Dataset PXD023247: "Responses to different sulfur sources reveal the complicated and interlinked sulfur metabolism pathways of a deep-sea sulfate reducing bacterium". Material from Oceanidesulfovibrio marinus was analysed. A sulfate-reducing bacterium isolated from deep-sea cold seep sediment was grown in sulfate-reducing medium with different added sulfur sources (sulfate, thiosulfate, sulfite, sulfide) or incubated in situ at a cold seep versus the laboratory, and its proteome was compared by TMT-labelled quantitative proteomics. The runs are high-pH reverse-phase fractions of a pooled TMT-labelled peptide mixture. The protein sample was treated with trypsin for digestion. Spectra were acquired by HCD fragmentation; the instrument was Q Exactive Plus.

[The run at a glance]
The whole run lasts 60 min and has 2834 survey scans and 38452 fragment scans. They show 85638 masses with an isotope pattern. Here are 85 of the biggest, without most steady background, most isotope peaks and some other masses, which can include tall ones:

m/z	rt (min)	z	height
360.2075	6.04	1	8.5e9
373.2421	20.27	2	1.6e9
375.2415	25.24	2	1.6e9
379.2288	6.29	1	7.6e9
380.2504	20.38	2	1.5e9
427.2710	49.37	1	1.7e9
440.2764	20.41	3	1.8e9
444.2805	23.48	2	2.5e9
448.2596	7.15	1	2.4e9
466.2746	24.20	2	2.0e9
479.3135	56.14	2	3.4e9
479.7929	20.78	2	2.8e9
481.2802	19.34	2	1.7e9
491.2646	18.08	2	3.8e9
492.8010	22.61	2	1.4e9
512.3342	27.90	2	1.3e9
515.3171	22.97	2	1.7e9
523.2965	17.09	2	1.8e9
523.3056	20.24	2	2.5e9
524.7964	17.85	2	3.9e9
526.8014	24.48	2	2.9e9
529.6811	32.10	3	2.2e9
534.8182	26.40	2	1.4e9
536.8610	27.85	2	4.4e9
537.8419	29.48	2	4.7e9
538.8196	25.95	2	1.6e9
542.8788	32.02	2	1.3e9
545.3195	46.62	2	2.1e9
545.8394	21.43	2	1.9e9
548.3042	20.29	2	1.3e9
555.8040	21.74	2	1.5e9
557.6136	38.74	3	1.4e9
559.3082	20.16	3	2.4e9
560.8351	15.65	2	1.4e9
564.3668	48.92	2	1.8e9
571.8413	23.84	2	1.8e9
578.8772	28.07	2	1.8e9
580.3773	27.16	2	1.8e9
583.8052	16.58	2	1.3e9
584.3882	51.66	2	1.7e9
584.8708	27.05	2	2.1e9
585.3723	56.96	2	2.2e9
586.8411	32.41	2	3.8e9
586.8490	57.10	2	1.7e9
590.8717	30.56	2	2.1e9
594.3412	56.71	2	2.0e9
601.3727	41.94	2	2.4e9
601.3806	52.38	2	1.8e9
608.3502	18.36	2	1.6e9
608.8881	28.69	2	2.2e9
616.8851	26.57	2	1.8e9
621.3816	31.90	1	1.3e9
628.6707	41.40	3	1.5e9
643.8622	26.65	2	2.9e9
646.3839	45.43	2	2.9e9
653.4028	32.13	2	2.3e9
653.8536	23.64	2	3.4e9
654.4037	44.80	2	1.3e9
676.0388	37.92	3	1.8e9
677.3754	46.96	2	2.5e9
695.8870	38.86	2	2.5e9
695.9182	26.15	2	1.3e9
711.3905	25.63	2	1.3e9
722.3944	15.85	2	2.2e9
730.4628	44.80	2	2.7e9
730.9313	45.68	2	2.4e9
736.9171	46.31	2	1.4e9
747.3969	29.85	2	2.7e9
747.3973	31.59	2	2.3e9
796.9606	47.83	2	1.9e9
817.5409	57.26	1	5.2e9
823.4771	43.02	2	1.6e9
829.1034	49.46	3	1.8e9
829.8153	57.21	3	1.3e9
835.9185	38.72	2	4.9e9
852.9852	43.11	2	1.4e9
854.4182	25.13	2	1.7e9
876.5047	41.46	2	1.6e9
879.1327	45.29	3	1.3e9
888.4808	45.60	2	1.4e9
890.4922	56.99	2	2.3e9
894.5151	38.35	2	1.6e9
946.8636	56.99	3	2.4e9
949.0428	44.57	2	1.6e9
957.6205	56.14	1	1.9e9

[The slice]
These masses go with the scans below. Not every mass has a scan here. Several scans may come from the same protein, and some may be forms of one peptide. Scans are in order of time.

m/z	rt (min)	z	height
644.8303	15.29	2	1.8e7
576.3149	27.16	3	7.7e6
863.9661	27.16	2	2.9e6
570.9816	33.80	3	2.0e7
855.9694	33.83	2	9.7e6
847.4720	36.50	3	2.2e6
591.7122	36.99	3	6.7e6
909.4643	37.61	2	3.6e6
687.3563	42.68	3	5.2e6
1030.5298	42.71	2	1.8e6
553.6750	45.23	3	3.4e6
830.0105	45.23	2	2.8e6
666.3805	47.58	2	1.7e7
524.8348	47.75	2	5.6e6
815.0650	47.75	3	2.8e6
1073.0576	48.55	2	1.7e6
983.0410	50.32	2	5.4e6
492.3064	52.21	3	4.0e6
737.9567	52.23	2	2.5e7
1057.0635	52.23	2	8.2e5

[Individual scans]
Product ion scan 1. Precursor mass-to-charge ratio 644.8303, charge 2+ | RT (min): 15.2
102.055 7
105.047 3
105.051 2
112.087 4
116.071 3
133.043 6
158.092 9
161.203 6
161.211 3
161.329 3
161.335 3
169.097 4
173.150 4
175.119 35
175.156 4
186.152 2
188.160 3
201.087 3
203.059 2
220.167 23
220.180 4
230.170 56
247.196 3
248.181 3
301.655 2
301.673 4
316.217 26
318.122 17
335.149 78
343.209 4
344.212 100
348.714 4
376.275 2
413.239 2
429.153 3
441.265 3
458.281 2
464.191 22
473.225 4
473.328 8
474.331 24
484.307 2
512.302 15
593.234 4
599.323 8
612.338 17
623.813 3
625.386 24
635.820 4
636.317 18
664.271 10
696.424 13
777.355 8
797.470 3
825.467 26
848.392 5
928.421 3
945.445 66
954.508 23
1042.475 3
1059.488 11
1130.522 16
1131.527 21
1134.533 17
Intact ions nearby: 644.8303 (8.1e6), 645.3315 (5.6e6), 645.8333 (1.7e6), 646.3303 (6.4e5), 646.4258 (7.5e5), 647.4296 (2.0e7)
Candidate: [TMT6plex]-NPALAEEC[Carbamidomethyl]R [0.99]
Source protein: ParB/Sulfiredoxin domain-containing protein (E8L03_15305, A0ABX6NI30)
Peak identities: 102.055 immonium E, 112.087 immonium R-NH3, 133.043 immonium C(cam), 158.092 y1-NH3, 169.097 int PA, 175.119 y1, 201.087 int AE, 230.170 cleaved tag, 316.217 a1, 318.122 y2-NH3, 335.149 y2, 344.212 b1, 441.265 b2, 464.191 y3, 473.225 y8++, 484.307 a3, 512.302 b3, 593.234 y4, 625.386 b4, 635.820 parent-H2O++, 636.317 parent-NH3++, 664.271 y5, 696.424 b5, 777.355 y6, 797.470 a6, 825.467 b6, 848.392 y7, 928.421 y8-NH3, 945.445 y8, 954.508 b7

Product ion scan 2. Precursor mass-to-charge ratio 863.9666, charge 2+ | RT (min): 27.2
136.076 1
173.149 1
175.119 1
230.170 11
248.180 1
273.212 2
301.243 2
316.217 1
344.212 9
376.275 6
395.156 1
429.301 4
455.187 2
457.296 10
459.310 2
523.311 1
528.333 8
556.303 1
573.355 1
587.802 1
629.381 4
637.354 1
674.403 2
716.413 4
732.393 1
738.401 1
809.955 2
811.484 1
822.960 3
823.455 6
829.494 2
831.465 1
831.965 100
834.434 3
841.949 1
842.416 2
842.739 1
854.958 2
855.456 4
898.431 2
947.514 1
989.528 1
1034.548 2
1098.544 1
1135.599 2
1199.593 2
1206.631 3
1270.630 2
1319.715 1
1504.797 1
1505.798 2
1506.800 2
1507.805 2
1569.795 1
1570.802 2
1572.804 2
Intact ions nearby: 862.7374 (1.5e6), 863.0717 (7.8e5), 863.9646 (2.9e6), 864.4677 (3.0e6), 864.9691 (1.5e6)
Candidate: [TMT6plex]-NIATSIC[Carbamidomethyl]TNM[Oxidation]K[TMT6plex] [0.99]
Source protein: ParB/Sulfiredoxin domain-containing protein (E8L03_15305, A0ABX6NI30)
Peak identities: 230.170 cleaved tag, 316.217 a1, 344.212 b1, 376.275 y1, 429.301 a2, 457.296 b2, 459.310 y2-CH4SO, 523.311 y2, 528.333 b3, 573.355 y3-CH4SO, 629.381 b4, 637.354 y3, 674.403 y4-CH4SO, 716.413 b5, 738.401 y4, 811.484 b6-H2O, 829.494 b6, 831.965 parent-CH4SO++, 834.434 y5-CH4SO, 854.958 parent-H2O++, 855.456 parent-NH3++, 898.431 y5, 947.514 y6-CH4SO, 989.528 b7, 1034.548 y7-CH4SO, 1098.544 y7, 1135.599 y8-CH4SO, 1199.593 y8, 1206.631 y9-CH4SO, 1270.630 y9, 1319.715 y10-CH4SO

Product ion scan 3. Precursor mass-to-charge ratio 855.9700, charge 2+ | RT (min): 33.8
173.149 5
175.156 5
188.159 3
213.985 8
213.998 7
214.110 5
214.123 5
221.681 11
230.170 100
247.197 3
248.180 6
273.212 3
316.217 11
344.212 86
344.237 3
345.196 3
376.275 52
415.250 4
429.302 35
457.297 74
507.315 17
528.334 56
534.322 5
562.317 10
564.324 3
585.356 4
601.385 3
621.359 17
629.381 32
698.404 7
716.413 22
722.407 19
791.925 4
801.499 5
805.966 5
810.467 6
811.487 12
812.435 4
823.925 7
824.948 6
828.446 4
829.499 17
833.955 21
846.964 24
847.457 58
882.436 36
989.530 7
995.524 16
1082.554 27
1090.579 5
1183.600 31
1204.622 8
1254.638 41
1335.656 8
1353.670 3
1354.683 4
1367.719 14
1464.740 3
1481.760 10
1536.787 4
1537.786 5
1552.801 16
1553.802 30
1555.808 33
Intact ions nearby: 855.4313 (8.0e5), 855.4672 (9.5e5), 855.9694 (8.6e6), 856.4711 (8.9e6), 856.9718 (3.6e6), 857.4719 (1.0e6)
Relative to scan 2, this peptide measures about 15.99 Da lighter. Shared peaks include that scan's b1, b2, b3, b4, b5, b6, b7 and y1. Shifted by that mass: scan 2's y2 to 507.315, y3 to 621.359, y4 to 722.407, y5 to 882.436, y7 to 1082.554.
Candidate: [TMT6plex]-NIATSIC[Carbamidomethyl]TNMK[TMT6plex] [0.99]
Source protein: ParB/Sulfiredoxin domain-containing protein (E8L03_15305, A0ABX6NI30)
Peak identities: 230.170 cleaved tag, 316.217 a1, 344.212 b1, 376.275 y1, 429.302 a2, 457.297 b2, 507.315 y2, 528.334 b3, 601.385 a4, 621.359 y3, 629.381 b4, 698.404 b5-H2O, 716.413 b5, 722.407 y4, 801.499 a6, 811.487 b6-H2O, 829.499 b6, 846.964 parent-H2O++, 847.457 parent-NH3++, 882.436 y5, 989.530 b7, 995.524 y6, 1082.554 y7, 1090.579 b8, 1183.600 y8, 1204.622 b9, 1254.638 y9, 1335.656 b10, 1367.719 y10

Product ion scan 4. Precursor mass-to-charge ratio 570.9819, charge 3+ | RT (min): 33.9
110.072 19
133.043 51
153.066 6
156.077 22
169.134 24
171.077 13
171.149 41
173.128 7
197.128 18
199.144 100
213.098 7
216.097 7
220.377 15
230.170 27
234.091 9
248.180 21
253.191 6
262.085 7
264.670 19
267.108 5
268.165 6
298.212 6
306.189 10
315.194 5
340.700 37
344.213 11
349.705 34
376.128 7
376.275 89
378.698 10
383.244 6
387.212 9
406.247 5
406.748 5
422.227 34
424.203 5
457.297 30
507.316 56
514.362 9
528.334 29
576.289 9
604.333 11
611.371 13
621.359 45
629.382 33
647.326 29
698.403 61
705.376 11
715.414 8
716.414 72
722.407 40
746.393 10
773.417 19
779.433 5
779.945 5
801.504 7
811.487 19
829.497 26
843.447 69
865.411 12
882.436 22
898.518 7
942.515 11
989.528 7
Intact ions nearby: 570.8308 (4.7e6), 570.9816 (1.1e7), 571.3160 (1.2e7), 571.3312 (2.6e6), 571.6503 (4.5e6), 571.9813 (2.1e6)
Same neutral mass as scan 3, at another charge and at about the same time. The peaks in common include scan 3's b5, b6, b7, y1, y2, y3, y4 and y5.
Candidate: [TMT6plex]-NIATSIC[Carbamidomethyl]TNMK[TMT6plex] [0.99]
Source protein: ParB/Sulfiredoxin domain-containing protein (E8L03_15305, A0ABX6NI30)
Peak identities: 133.043 immonium C(cam), 216.097 int TN, 230.170 cleaved tag, 234.091 int C[Carbamidomethyl]T-CO, 262.085 int C[Carbamidomethyl]T, 344.213 b1, 376.128 int C[Carbamidomethyl]TN, 376.275 y1, 457.297 b2, 507.316 y2, 528.334 b3, 604.333 y3-NH3, 611.371 b4-H2O, 621.359 y3, 629.382 b4, 698.403 b5-H2O, 705.376 y4-NH3, 716.414 b5, 722.407 y4, 801.504 a6, 811.487 b6-H2O, 829.497 b6, 865.411 y5-NH3, 882.436 y5, 989.528 b7

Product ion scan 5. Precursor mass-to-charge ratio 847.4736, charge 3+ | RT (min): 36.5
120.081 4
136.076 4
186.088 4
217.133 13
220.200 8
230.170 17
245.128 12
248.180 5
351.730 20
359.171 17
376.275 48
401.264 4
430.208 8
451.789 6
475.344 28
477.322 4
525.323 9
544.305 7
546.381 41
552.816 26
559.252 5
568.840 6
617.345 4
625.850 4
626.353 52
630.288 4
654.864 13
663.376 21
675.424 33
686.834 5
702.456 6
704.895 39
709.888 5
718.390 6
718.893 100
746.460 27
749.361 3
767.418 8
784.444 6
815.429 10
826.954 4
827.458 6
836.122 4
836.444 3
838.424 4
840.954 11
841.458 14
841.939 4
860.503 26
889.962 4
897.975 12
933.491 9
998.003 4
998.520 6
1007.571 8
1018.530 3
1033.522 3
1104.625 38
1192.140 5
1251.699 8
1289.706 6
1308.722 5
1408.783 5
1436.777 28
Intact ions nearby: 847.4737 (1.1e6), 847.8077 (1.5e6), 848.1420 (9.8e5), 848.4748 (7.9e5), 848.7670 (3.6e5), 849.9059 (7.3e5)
Candidate: [TMT6plex]-K[TMT6plex]DVTFSDGQPFNAEAVK[TMT6plex] [0.99]
Source protein: Nickel ABC transporter, nickel/metallophore periplasmic binding protein (nikA, A0ABX6NJP1)
Peak identities: 120.081 immonium F, 186.088 int GQ, 217.133 int PF-CO, 230.170 cleaved tag, 245.128 int PF, 351.730 b2++, 359.171 int PFN, 376.275 y1, 401.264 b3++, 430.208 int GQPF, 451.789 b4++, 475.344 y2, 525.323 b5++, 544.305 y8-NH3++, 546.381 y3, 552.816 y8++, 559.252 int PFNAE, 568.840 b6++, 617.345 b7-H2O++, 626.353 b7++, 630.288 int PFNAEA, 654.864 b8++, 675.424 y4, 702.456 b2, 709.888 b9-H2O++, 718.893 b9++, 746.460 y5, 767.418 b10++, 840.954 b11++, 841.458 b11++ isotope, 860.503 y6, 897.975 b12++, 933.491 b13++, 1007.571 y7, 1104.625 y8, 1251.699 b7, 1289.706 y10, 1308.722 b8, 1408.783 a9, 1436.777 b9

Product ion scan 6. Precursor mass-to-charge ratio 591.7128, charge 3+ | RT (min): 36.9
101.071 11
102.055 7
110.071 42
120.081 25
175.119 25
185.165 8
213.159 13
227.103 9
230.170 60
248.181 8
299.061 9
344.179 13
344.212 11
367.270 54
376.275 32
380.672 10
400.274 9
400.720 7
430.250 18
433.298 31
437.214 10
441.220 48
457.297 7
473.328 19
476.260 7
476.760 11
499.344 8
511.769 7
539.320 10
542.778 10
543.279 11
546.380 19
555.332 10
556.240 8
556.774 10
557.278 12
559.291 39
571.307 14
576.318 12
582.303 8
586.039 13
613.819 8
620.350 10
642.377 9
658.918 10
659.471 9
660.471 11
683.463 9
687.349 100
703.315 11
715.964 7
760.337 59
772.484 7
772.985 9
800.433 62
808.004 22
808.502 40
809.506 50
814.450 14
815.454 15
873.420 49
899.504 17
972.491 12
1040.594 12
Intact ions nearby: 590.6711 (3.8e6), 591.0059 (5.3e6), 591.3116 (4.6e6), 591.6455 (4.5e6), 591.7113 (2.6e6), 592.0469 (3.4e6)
Candidate: [TMT6plex]-NLANVLADK[TMT6plex]K[TMT6plex] [0.90]
Source protein: ParB/Sulfiredoxin domain-containing protein (E8L03_15305, A0ABX6NI30)
Peak identities: 230.170 cleaved tag, 344.212 b1, 367.270 y2++, 376.275 y1, 457.297 b2, 586.039 parent-NH3+++, 642.377 b4, 658.918 y8++, 1040.594 b8

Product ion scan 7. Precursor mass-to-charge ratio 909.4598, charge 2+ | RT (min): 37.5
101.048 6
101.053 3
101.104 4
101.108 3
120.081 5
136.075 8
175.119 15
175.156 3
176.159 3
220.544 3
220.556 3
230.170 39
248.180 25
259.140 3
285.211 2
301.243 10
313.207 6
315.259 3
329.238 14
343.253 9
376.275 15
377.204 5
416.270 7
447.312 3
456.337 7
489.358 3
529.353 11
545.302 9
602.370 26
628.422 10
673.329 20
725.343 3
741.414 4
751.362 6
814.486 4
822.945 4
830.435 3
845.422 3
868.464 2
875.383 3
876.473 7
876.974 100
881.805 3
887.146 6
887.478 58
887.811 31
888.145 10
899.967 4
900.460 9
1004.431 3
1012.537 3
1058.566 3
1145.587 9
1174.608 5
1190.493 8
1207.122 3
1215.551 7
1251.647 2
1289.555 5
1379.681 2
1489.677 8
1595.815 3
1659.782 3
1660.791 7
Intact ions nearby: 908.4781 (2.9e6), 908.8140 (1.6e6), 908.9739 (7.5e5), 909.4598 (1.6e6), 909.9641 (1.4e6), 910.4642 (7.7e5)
Candidate: [TMT6plex]-VSLVGEESDSFYTR [0.99]
Source protein: Nickel ABC transporter, nickel/metallophore periplasmic binding protein (nikA, A0ABX6NJP1)
Peak identities: 120.081 immonium F, 136.075 immonium Y, 175.119 y1, 230.170 cleaved tag, 259.140 y2-NH3, 301.243 a1, 329.238 b1, 416.270 b2, 529.353 b3, 628.422 b4, 673.329 y5, 814.486 b6, 875.383 y7, 900.460 parent-H2O++, 1004.431 y8, 1145.587 b9, 1190.493 y10, 1289.555 y11, 1379.681 b11, 1489.677 y13

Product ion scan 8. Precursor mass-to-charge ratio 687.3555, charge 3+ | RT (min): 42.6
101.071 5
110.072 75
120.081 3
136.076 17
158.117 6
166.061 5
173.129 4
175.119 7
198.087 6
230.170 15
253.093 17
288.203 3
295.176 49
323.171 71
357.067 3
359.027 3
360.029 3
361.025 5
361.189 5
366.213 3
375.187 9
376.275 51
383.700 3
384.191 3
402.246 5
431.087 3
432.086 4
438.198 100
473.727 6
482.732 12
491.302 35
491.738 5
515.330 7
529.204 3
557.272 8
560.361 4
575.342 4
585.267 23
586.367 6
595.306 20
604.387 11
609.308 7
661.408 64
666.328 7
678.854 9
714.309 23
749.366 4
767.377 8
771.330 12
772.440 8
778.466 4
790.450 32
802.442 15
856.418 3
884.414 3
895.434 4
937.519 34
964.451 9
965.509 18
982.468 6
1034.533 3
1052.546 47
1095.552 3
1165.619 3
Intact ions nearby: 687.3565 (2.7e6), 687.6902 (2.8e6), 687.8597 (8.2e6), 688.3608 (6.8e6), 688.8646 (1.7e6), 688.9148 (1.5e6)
Candidate: [TMT6plex]-TYDGTQSLYDTALNLR [0.90]
Source protein: ParB/Sulfiredoxin domain-containing protein (E8L03_15305, A0ABX6NI30)
Peak identities: 101.071 immonium Q, 136.076 immonium Y, 175.119 y1, 230.170 cleaved tag, 288.203 y2, 402.246 y3, 515.330 y4, 586.367 y5, 609.308 b3, 666.328 b4, 749.366 b5-H2O, 767.377 b5, 802.442 y7, 856.418 y15-H2O++, 895.434 b6, 964.451 b7-H2O, 965.509 y8, 982.468 b7, 1095.552 b8, 1165.619 y10

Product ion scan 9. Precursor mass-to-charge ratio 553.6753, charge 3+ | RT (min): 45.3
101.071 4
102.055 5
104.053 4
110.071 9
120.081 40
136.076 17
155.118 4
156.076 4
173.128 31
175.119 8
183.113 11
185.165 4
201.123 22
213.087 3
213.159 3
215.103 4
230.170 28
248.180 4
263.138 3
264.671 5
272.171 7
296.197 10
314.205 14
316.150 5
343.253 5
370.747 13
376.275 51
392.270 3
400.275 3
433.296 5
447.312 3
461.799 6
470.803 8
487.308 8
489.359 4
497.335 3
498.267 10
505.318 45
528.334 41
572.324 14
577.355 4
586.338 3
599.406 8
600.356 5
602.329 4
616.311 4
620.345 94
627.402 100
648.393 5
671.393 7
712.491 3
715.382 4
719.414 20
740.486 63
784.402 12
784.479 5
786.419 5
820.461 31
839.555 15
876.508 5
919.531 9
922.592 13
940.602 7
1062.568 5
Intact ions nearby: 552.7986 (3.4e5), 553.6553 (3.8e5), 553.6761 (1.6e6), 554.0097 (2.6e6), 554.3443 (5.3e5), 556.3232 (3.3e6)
Candidate: [TMT6plex]-IGQVLVTVDEK[TMT6plex] [0.99]
Source protein: Nickel ABC transporter, nickel/metallophore periplasmic binding protein (nikA, A0ABX6NJP1)
Peak identities: 101.071 immonium Q, 102.055 immonium E, 173.128 int VT-CO, 183.113 int VT-H2O, 185.165 int VL-CO, 201.123 int VT, 213.159 int VL, 215.103 int VD, 230.170 cleaved tag, 296.197 int LVT-H2O, 314.205 int LVT, 316.150 int TVD, 343.253 b1, 376.275 y1, 400.275 b2, 487.308 y2-H2O, 505.318 y2, 528.334 b3, 599.406 a4, 602.329 y3-H2O, 620.345 y3, 627.402 b4, 712.491 a5, 719.414 y4, 740.486 b5, 820.461 y5, 839.555 b6, 919.531 y6, 922.592 b7-H2O, 940.602 b7

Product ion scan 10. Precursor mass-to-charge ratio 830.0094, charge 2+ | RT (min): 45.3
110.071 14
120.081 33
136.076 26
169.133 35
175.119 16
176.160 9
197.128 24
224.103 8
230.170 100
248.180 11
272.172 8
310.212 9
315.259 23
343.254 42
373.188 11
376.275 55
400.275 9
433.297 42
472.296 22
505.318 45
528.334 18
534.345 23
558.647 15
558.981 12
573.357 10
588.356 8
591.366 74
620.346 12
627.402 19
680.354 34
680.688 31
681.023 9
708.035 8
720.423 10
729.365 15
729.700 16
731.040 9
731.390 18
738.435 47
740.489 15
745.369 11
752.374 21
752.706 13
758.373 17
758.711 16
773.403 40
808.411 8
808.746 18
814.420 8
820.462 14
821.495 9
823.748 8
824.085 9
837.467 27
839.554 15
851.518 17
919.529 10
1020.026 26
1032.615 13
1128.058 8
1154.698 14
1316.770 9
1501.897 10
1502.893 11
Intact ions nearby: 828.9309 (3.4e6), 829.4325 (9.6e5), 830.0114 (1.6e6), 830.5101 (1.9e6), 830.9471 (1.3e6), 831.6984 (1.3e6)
Same neutral mass as scan 9, at another charge and at about the same time. Shared peaks include scan 9's b4, b5, b6, y1, y2, y3, y5 and y6.
Candidate: [TMT6plex]-IGQVLVTVDEK[TMT6plex] [0.99]
Source protein: Nickel ABC transporter, nickel/metallophore periplasmic binding protein (nikA, A0ABX6NJP1)
Peak identities: 230.170 cleaved tag, 315.259 a1, 343.254 b1, 376.275 y1, 400.275 b2, 505.318 y2, 528.334 b3, 620.346 y3, 627.402 b4, 740.489 b5, 820.462 y5, 821.495 parent-NH3++, 839.554 b6, 919.529 y6, 1032.615 y7, 1154.698 b9, 1316.770 y10

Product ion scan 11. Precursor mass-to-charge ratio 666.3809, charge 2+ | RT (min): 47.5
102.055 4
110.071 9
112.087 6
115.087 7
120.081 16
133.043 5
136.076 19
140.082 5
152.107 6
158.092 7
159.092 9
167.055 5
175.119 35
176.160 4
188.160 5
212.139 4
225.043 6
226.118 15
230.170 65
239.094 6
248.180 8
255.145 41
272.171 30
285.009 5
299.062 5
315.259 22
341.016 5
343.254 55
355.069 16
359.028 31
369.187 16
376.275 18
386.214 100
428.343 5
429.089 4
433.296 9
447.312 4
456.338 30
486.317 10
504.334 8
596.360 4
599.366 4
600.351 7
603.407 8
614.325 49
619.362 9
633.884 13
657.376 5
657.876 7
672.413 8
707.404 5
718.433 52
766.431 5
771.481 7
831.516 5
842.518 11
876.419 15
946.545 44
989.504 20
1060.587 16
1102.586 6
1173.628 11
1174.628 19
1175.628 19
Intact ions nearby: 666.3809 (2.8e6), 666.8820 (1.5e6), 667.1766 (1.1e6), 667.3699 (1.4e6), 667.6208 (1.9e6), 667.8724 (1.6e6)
Candidate: [TMT6plex]-LIFDLDNPR [0.99]
Source protein: ParB/Sulfiredoxin domain-containing protein (E8L03_15305, A0ABX6NI30)
Peak identities: 112.087 immonium R-NH3, 120.081 immonium F, 158.092 y1-NH3, 175.119 y1, 230.170 cleaved tag, 255.145 y2-NH3, 272.171 y2, 315.259 a1, 343.254 b1, 369.187 y3-NH3, 386.214 y3, 428.343 a2, 456.338 b2, 603.407 b3, 614.325 y5, 657.376 parent-H2O++, 657.876 parent-H2O++ isotope, 718.433 b4, 831.516 b5, 876.419 y7, 946.545 b6, 989.504 y8, 1060.587 b7

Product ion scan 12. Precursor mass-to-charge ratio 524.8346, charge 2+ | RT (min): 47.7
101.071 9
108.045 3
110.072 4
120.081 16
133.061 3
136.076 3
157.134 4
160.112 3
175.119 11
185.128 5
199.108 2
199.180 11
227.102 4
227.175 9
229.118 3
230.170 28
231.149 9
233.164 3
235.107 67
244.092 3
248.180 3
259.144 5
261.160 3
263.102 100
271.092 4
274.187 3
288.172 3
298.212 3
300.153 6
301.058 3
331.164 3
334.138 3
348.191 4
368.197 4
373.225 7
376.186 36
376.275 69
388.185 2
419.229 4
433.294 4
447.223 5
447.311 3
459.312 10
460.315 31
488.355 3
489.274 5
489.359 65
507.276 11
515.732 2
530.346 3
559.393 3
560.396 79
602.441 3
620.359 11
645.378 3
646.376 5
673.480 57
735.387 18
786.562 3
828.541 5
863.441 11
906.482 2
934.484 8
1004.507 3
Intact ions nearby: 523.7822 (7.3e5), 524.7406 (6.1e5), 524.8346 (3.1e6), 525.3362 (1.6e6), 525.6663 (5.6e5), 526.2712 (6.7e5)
Candidate: DFILALK[TMT6plex] [0.95]
Source protein: ParB/Sulfiredoxin domain-containing protein (E8L03_15305, A0ABX6NI30)
Peak identities: 120.081 immonium F, 157.134 int LA-CO, 185.128 int LA, 199.180 int IL-CO, 227.175 int IL, 230.170 cleaved tag, 233.164 int FI-CO, 235.107 a2, 261.160 int FI, 263.102 b2, 298.212 int ILA, 348.191 a3, 376.186 b3, 376.275 y1, 489.274 b4, 489.359 y2, 560.396 y3, 673.480 y4, 786.562 y5

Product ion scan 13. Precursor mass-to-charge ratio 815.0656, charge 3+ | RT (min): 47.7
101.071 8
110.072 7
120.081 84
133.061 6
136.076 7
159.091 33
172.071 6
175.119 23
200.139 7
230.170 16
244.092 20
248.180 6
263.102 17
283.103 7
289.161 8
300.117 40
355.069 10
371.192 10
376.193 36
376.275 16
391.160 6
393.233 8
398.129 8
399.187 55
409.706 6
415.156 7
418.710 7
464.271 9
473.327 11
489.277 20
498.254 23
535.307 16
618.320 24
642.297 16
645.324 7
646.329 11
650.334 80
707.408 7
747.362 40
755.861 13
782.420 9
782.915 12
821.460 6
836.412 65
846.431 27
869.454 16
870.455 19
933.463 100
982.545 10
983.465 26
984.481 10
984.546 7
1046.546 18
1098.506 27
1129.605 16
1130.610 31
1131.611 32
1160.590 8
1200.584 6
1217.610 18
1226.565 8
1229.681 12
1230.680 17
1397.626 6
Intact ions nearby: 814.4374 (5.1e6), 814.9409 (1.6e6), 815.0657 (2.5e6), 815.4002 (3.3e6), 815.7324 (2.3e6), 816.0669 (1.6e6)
Candidate: [TMT6plex]-YAADWFDQGNISVEEISNR [0.99]
Source protein: ParB/Sulfiredoxin domain-containing protein (E8L03_15305, A0ABX6NI30)
Peak identities: 101.071 immonium Q, 120.081 immonium F, 136.076 immonium Y, 159.091 immonium W, 172.071 int GN, 175.119 y1, 230.170 cleaved tag, 244.092 int DQ, 263.102 int FD, 289.161 y2, 376.193 y3, 391.160 int FDQ, 393.233 b1, 415.156 int DQGN, 464.271 b2, 489.277 y4, 535.307 b3, 618.320 y5, 650.334 b4, 747.362 y6, 836.412 b5, 846.431 y7, 933.463 y8, 1046.546 y9, 1098.506 b7, 1160.590 y10, 1200.584 y11-NH3, 1217.610 y11, 1226.565 b8, 1397.626 b10

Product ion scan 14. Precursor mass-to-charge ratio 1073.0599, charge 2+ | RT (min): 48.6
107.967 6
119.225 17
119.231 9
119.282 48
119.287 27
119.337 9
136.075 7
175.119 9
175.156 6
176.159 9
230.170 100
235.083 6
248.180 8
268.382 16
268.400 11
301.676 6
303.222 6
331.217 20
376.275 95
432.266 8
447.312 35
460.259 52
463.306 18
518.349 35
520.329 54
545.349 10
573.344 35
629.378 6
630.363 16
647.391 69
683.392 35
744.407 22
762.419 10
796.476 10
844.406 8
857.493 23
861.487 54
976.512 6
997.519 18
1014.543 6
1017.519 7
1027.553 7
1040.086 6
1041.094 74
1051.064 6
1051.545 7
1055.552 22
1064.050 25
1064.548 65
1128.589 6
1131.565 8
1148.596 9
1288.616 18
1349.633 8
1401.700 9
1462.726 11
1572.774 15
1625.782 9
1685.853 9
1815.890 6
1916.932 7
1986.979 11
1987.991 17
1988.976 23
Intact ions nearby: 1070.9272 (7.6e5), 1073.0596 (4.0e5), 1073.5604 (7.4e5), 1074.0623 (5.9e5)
Candidate: [TMT6plex]-TELGNLC[Carbamidomethyl]NW[Dioxidation]LYGSK[TMT6plex] [0.90]
Source protein: ParB/Sulfiredoxin domain-containing protein (E8L03_15305, A0ABX6NI30)
Peak identities: 136.075 immonium Y, 230.170 cleaved tag, 303.222 a1, 331.217 b1, 376.275 y1, 432.266 a2, 460.259 b2, 463.306 y2, 520.329 y3, 545.349 a3, 573.344 b3, 630.363 b4, 683.392 y4, 744.407 b5, 796.476 y5, 857.493 b6, 997.519 y6-NH3, 1014.543 y6, 1017.519 b7, 1064.050 parent-H2O++, 1064.548 parent-NH3++, 1128.589 y7, 1131.565 b8, 1288.616 y8, 1349.633 b9, 1401.700 y9, 1462.726 b10, 1572.774 y11, 1625.782 b11, 1685.853 y12

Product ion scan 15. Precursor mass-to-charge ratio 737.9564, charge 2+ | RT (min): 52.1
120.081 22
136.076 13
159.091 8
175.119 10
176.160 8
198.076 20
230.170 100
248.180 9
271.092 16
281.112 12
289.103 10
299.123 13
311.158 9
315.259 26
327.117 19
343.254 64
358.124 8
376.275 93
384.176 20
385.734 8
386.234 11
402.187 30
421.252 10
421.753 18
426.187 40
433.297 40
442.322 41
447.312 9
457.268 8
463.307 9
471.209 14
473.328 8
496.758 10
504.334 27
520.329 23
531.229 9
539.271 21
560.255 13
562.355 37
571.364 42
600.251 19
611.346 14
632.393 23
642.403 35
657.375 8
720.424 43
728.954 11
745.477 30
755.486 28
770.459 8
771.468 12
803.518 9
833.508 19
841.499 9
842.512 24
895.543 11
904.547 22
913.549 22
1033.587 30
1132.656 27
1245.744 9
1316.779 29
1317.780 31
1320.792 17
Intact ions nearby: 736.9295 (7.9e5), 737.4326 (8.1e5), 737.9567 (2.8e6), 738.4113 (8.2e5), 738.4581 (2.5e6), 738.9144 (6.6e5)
Candidate: [TMT6plex]-LVEALSAWK[TMT6plex] [0.99]
Source protein: GTP cyclohydrolase FolE2 (folE2, A0A6P1ZII9)
Peak identities: 159.091 immonium W, 230.170 cleaved tag, 315.259 a1, 343.254 b1, 376.275 y1, 442.322 b2, 562.355 y2, 571.364 b3, 642.403 b4, 720.424 y4, 728.954 parent-H2O++, 755.486 b5, 833.508 y5, 842.512 b6, 895.543 b7-H2O, 904.547 y6, 913.549 b7, 1033.587 y7, 1132.656 y8

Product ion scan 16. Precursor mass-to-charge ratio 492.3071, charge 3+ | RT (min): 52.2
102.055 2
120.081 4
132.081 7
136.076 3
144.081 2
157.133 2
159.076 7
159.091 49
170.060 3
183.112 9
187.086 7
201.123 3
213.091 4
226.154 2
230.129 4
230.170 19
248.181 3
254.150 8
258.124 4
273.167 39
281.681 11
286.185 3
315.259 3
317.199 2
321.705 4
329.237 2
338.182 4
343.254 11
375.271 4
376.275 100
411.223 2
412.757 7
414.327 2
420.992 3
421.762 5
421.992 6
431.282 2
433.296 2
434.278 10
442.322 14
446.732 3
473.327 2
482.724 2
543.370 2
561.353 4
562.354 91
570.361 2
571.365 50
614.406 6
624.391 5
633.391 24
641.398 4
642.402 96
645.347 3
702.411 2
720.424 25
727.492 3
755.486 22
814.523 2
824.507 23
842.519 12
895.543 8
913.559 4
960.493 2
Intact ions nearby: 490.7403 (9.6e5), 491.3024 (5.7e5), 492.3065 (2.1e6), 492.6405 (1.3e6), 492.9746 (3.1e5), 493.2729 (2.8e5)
The same neutral mass as scan 15, at another charge and at about the same time. Recurring here: that scan's b3, b4, b5, b6, b7, y1, y2 and y4.
Candidate: [TMT6plex]-LVEALSAWK[TMT6plex] [0.99]
Source protein: GTP cyclohydrolase FolE2 (folE2, A0A6P1ZII9)
Peak identities: 102.055 immonium E, 159.076 int SA, 159.091 immonium W, 183.112 int LS-H2O, 201.123 int LS, 230.129 int AW-CO, 230.170 cleaved tag, 258.124 int AW, 273.167 y2-NH3++, 281.681 y2++, 315.259 a1, 317.199 y3++, 343.254 b1, 376.275 y1, 414.327 a2, 442.322 b2, 543.370 a3, 562.354 y2, 571.365 b3, 614.406 a4, 624.391 b4-H2O, 633.391 y3, 642.402 b4, 702.411 y4-H2O, 720.424 y4, 727.492 a5, 755.486 b5, 814.523 a6, 824.507 b6-H2O, 842.519 b6, 895.543 b7-H2O, 913.559 b7

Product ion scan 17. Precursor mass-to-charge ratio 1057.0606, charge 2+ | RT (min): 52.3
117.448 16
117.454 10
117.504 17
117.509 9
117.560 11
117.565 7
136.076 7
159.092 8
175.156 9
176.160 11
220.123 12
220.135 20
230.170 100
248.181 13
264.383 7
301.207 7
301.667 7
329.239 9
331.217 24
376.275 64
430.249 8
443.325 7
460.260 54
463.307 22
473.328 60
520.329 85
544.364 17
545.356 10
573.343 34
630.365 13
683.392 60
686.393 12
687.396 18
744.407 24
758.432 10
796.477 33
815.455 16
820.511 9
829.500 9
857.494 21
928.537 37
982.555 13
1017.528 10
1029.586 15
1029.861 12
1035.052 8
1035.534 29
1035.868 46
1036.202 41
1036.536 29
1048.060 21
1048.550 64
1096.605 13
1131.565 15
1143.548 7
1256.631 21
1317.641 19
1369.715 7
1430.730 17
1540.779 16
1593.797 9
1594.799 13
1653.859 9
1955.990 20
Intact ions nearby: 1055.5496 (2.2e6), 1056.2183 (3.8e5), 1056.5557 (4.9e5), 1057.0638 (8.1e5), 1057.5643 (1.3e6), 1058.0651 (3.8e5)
Compared with scan 14, this peptide measures about 32.00 Da lighter. Recurring here: scan 14's b6, b7, b8, y1, y2, y3, y4 and y5. Moved by the same mass: that scan's b9 to 1317.641, b10 to 1430.730, b11 to 1593.797, y6 to 982.555, y7 to 1096.605.
Candidate: [TMT6plex]-TELGNLC[Carbamidomethyl]NWLYGSK[TMT6plex] [0.99]
Source protein: ParB/Sulfiredoxin domain-containing protein (E8L03_15305, A0ABX6NI30)
Peak identities: 136.076 immonium Y, 159.092 immonium W, 230.170 cleaved tag, 331.217 b1, 376.275 y1, 460.260 b2, 463.307 y2, 520.329 y3, 573.343 b3, 630.365 b4, 683.392 y4, 744.407 b5, 796.477 y5, 829.500 a6, 857.494 b6, 982.555 y6, 1017.528 b7, 1048.060 parent-H2O++, 1048.550 parent-NH3++, 1096.605 y7, 1131.565 b8, 1256.631 y8, 1317.641 b9, 1369.715 y9, 1430.730 b10, 1540.779 y11, 1593.797 b11, 1594.799 b11 isotope, 1653.859 y12

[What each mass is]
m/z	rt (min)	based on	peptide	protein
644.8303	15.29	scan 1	[TMT6plex]-NPALAEEC[Carbamidomethyl]R	ParB/Sulfiredoxin domain-containing protein (A0ABX6NI30)
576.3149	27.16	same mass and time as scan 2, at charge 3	[TMT6plex]-NIATSIC[Carbamidomethyl]TNM[Oxidation]K[TMT6plex]	ParB/Sulfiredoxin domain-containing protein (A0ABX6NI30)
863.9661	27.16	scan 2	[TMT6plex]-NIATSIC[Carbamidomethyl]TNM[Oxidation]K[TMT6plex]	ParB/Sulfiredoxin domain-containing protein (A0ABX6NI30)
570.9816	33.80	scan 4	[TMT6plex]-NIATSIC[Carbamidomethyl]TNMK[TMT6plex]	ParB/Sulfiredoxin domain-containing protein (A0ABX6NI30)
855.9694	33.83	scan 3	[TMT6plex]-NIATSIC[Carbamidomethyl]TNMK[TMT6plex]	ParB/Sulfiredoxin domain-containing protein (A0ABX6NI30)
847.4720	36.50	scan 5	[TMT6plex]-K[TMT6plex]DVTFSDGQPFNAEAVK[TMT6plex]	nikA
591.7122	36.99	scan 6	[TMT6plex]-NLANVLADK[TMT6plex]K[TMT6plex]	ParB/Sulfiredoxin domain-containing protein (A0ABX6NI30)
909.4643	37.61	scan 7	[TMT6plex]-VSLVGEESDSFYTR	nikA
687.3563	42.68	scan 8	[TMT6plex]-TYDGTQSLYDTALNLR	ParB/Sulfiredoxin domain-containing protein (A0ABX6NI30)
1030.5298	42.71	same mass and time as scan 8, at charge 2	[TMT6plex]-TYDGTQSLYDTALNLR	ParB/Sulfiredoxin domain-containing protein (A0ABX6NI30)
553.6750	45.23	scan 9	[TMT6plex]-IGQVLVTVDEK[TMT6plex]	nikA
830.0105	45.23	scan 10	[TMT6plex]-IGQVLVTVDEK[TMT6plex]	nikA
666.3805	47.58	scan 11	[TMT6plex]-LIFDLDNPR	ParB/Sulfiredoxin domain-containing protein (A0ABX6NI30)
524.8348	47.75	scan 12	DFILALK[TMT6plex]	ParB/Sulfiredoxin domain-containing protein (A0ABX6NI30)
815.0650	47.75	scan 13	[TMT6plex]-YAADWFDQGNISVEEISNR	ParB/Sulfiredoxin domain-containing protein (A0ABX6NI30)
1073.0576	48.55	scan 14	[TMT6plex]-TELGNLC[Carbamidomethyl]NW[Dioxidation]LYGSK[TMT6plex]	ParB/Sulfiredoxin domain-containing protein (A0ABX6NI30)
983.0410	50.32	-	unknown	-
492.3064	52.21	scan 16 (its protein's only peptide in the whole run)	[TMT6plex]-LVEALSAWK[TMT6plex]	folE2 (rests on one peptide)
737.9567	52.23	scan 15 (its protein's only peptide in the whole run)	[TMT6plex]-LVEALSAWK[TMT6plex]	folE2 (rests on one peptide)
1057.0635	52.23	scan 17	[TMT6plex]-TELGNLC[Carbamidomethyl]NWLYGSK[TMT6plex]	ParB/Sulfiredoxin domain-containing protein (A0ABX6NI30)

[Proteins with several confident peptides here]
- Scans 1, 2, 3, 4, 6, 8, 11, 12, 13, 14 and 17: 8 peptides of ParB/Sulfiredoxin domain-containing protein (E8L03_15305, A0ABX6NI30). These scans cover residues 22-30, 45-51, 100-108, 159-177, 255-268, 285-294 and 339-365 of its 375 residues.
- Scans 5, 7, 9 and 10: 3 peptides of Nickel ABC transporter, nickel/metallophore periplasmic binding protein (nikA, A0ABX6NJP1). These scans cover residues 99-115, 414-427 and 478-488 of its 543 residues.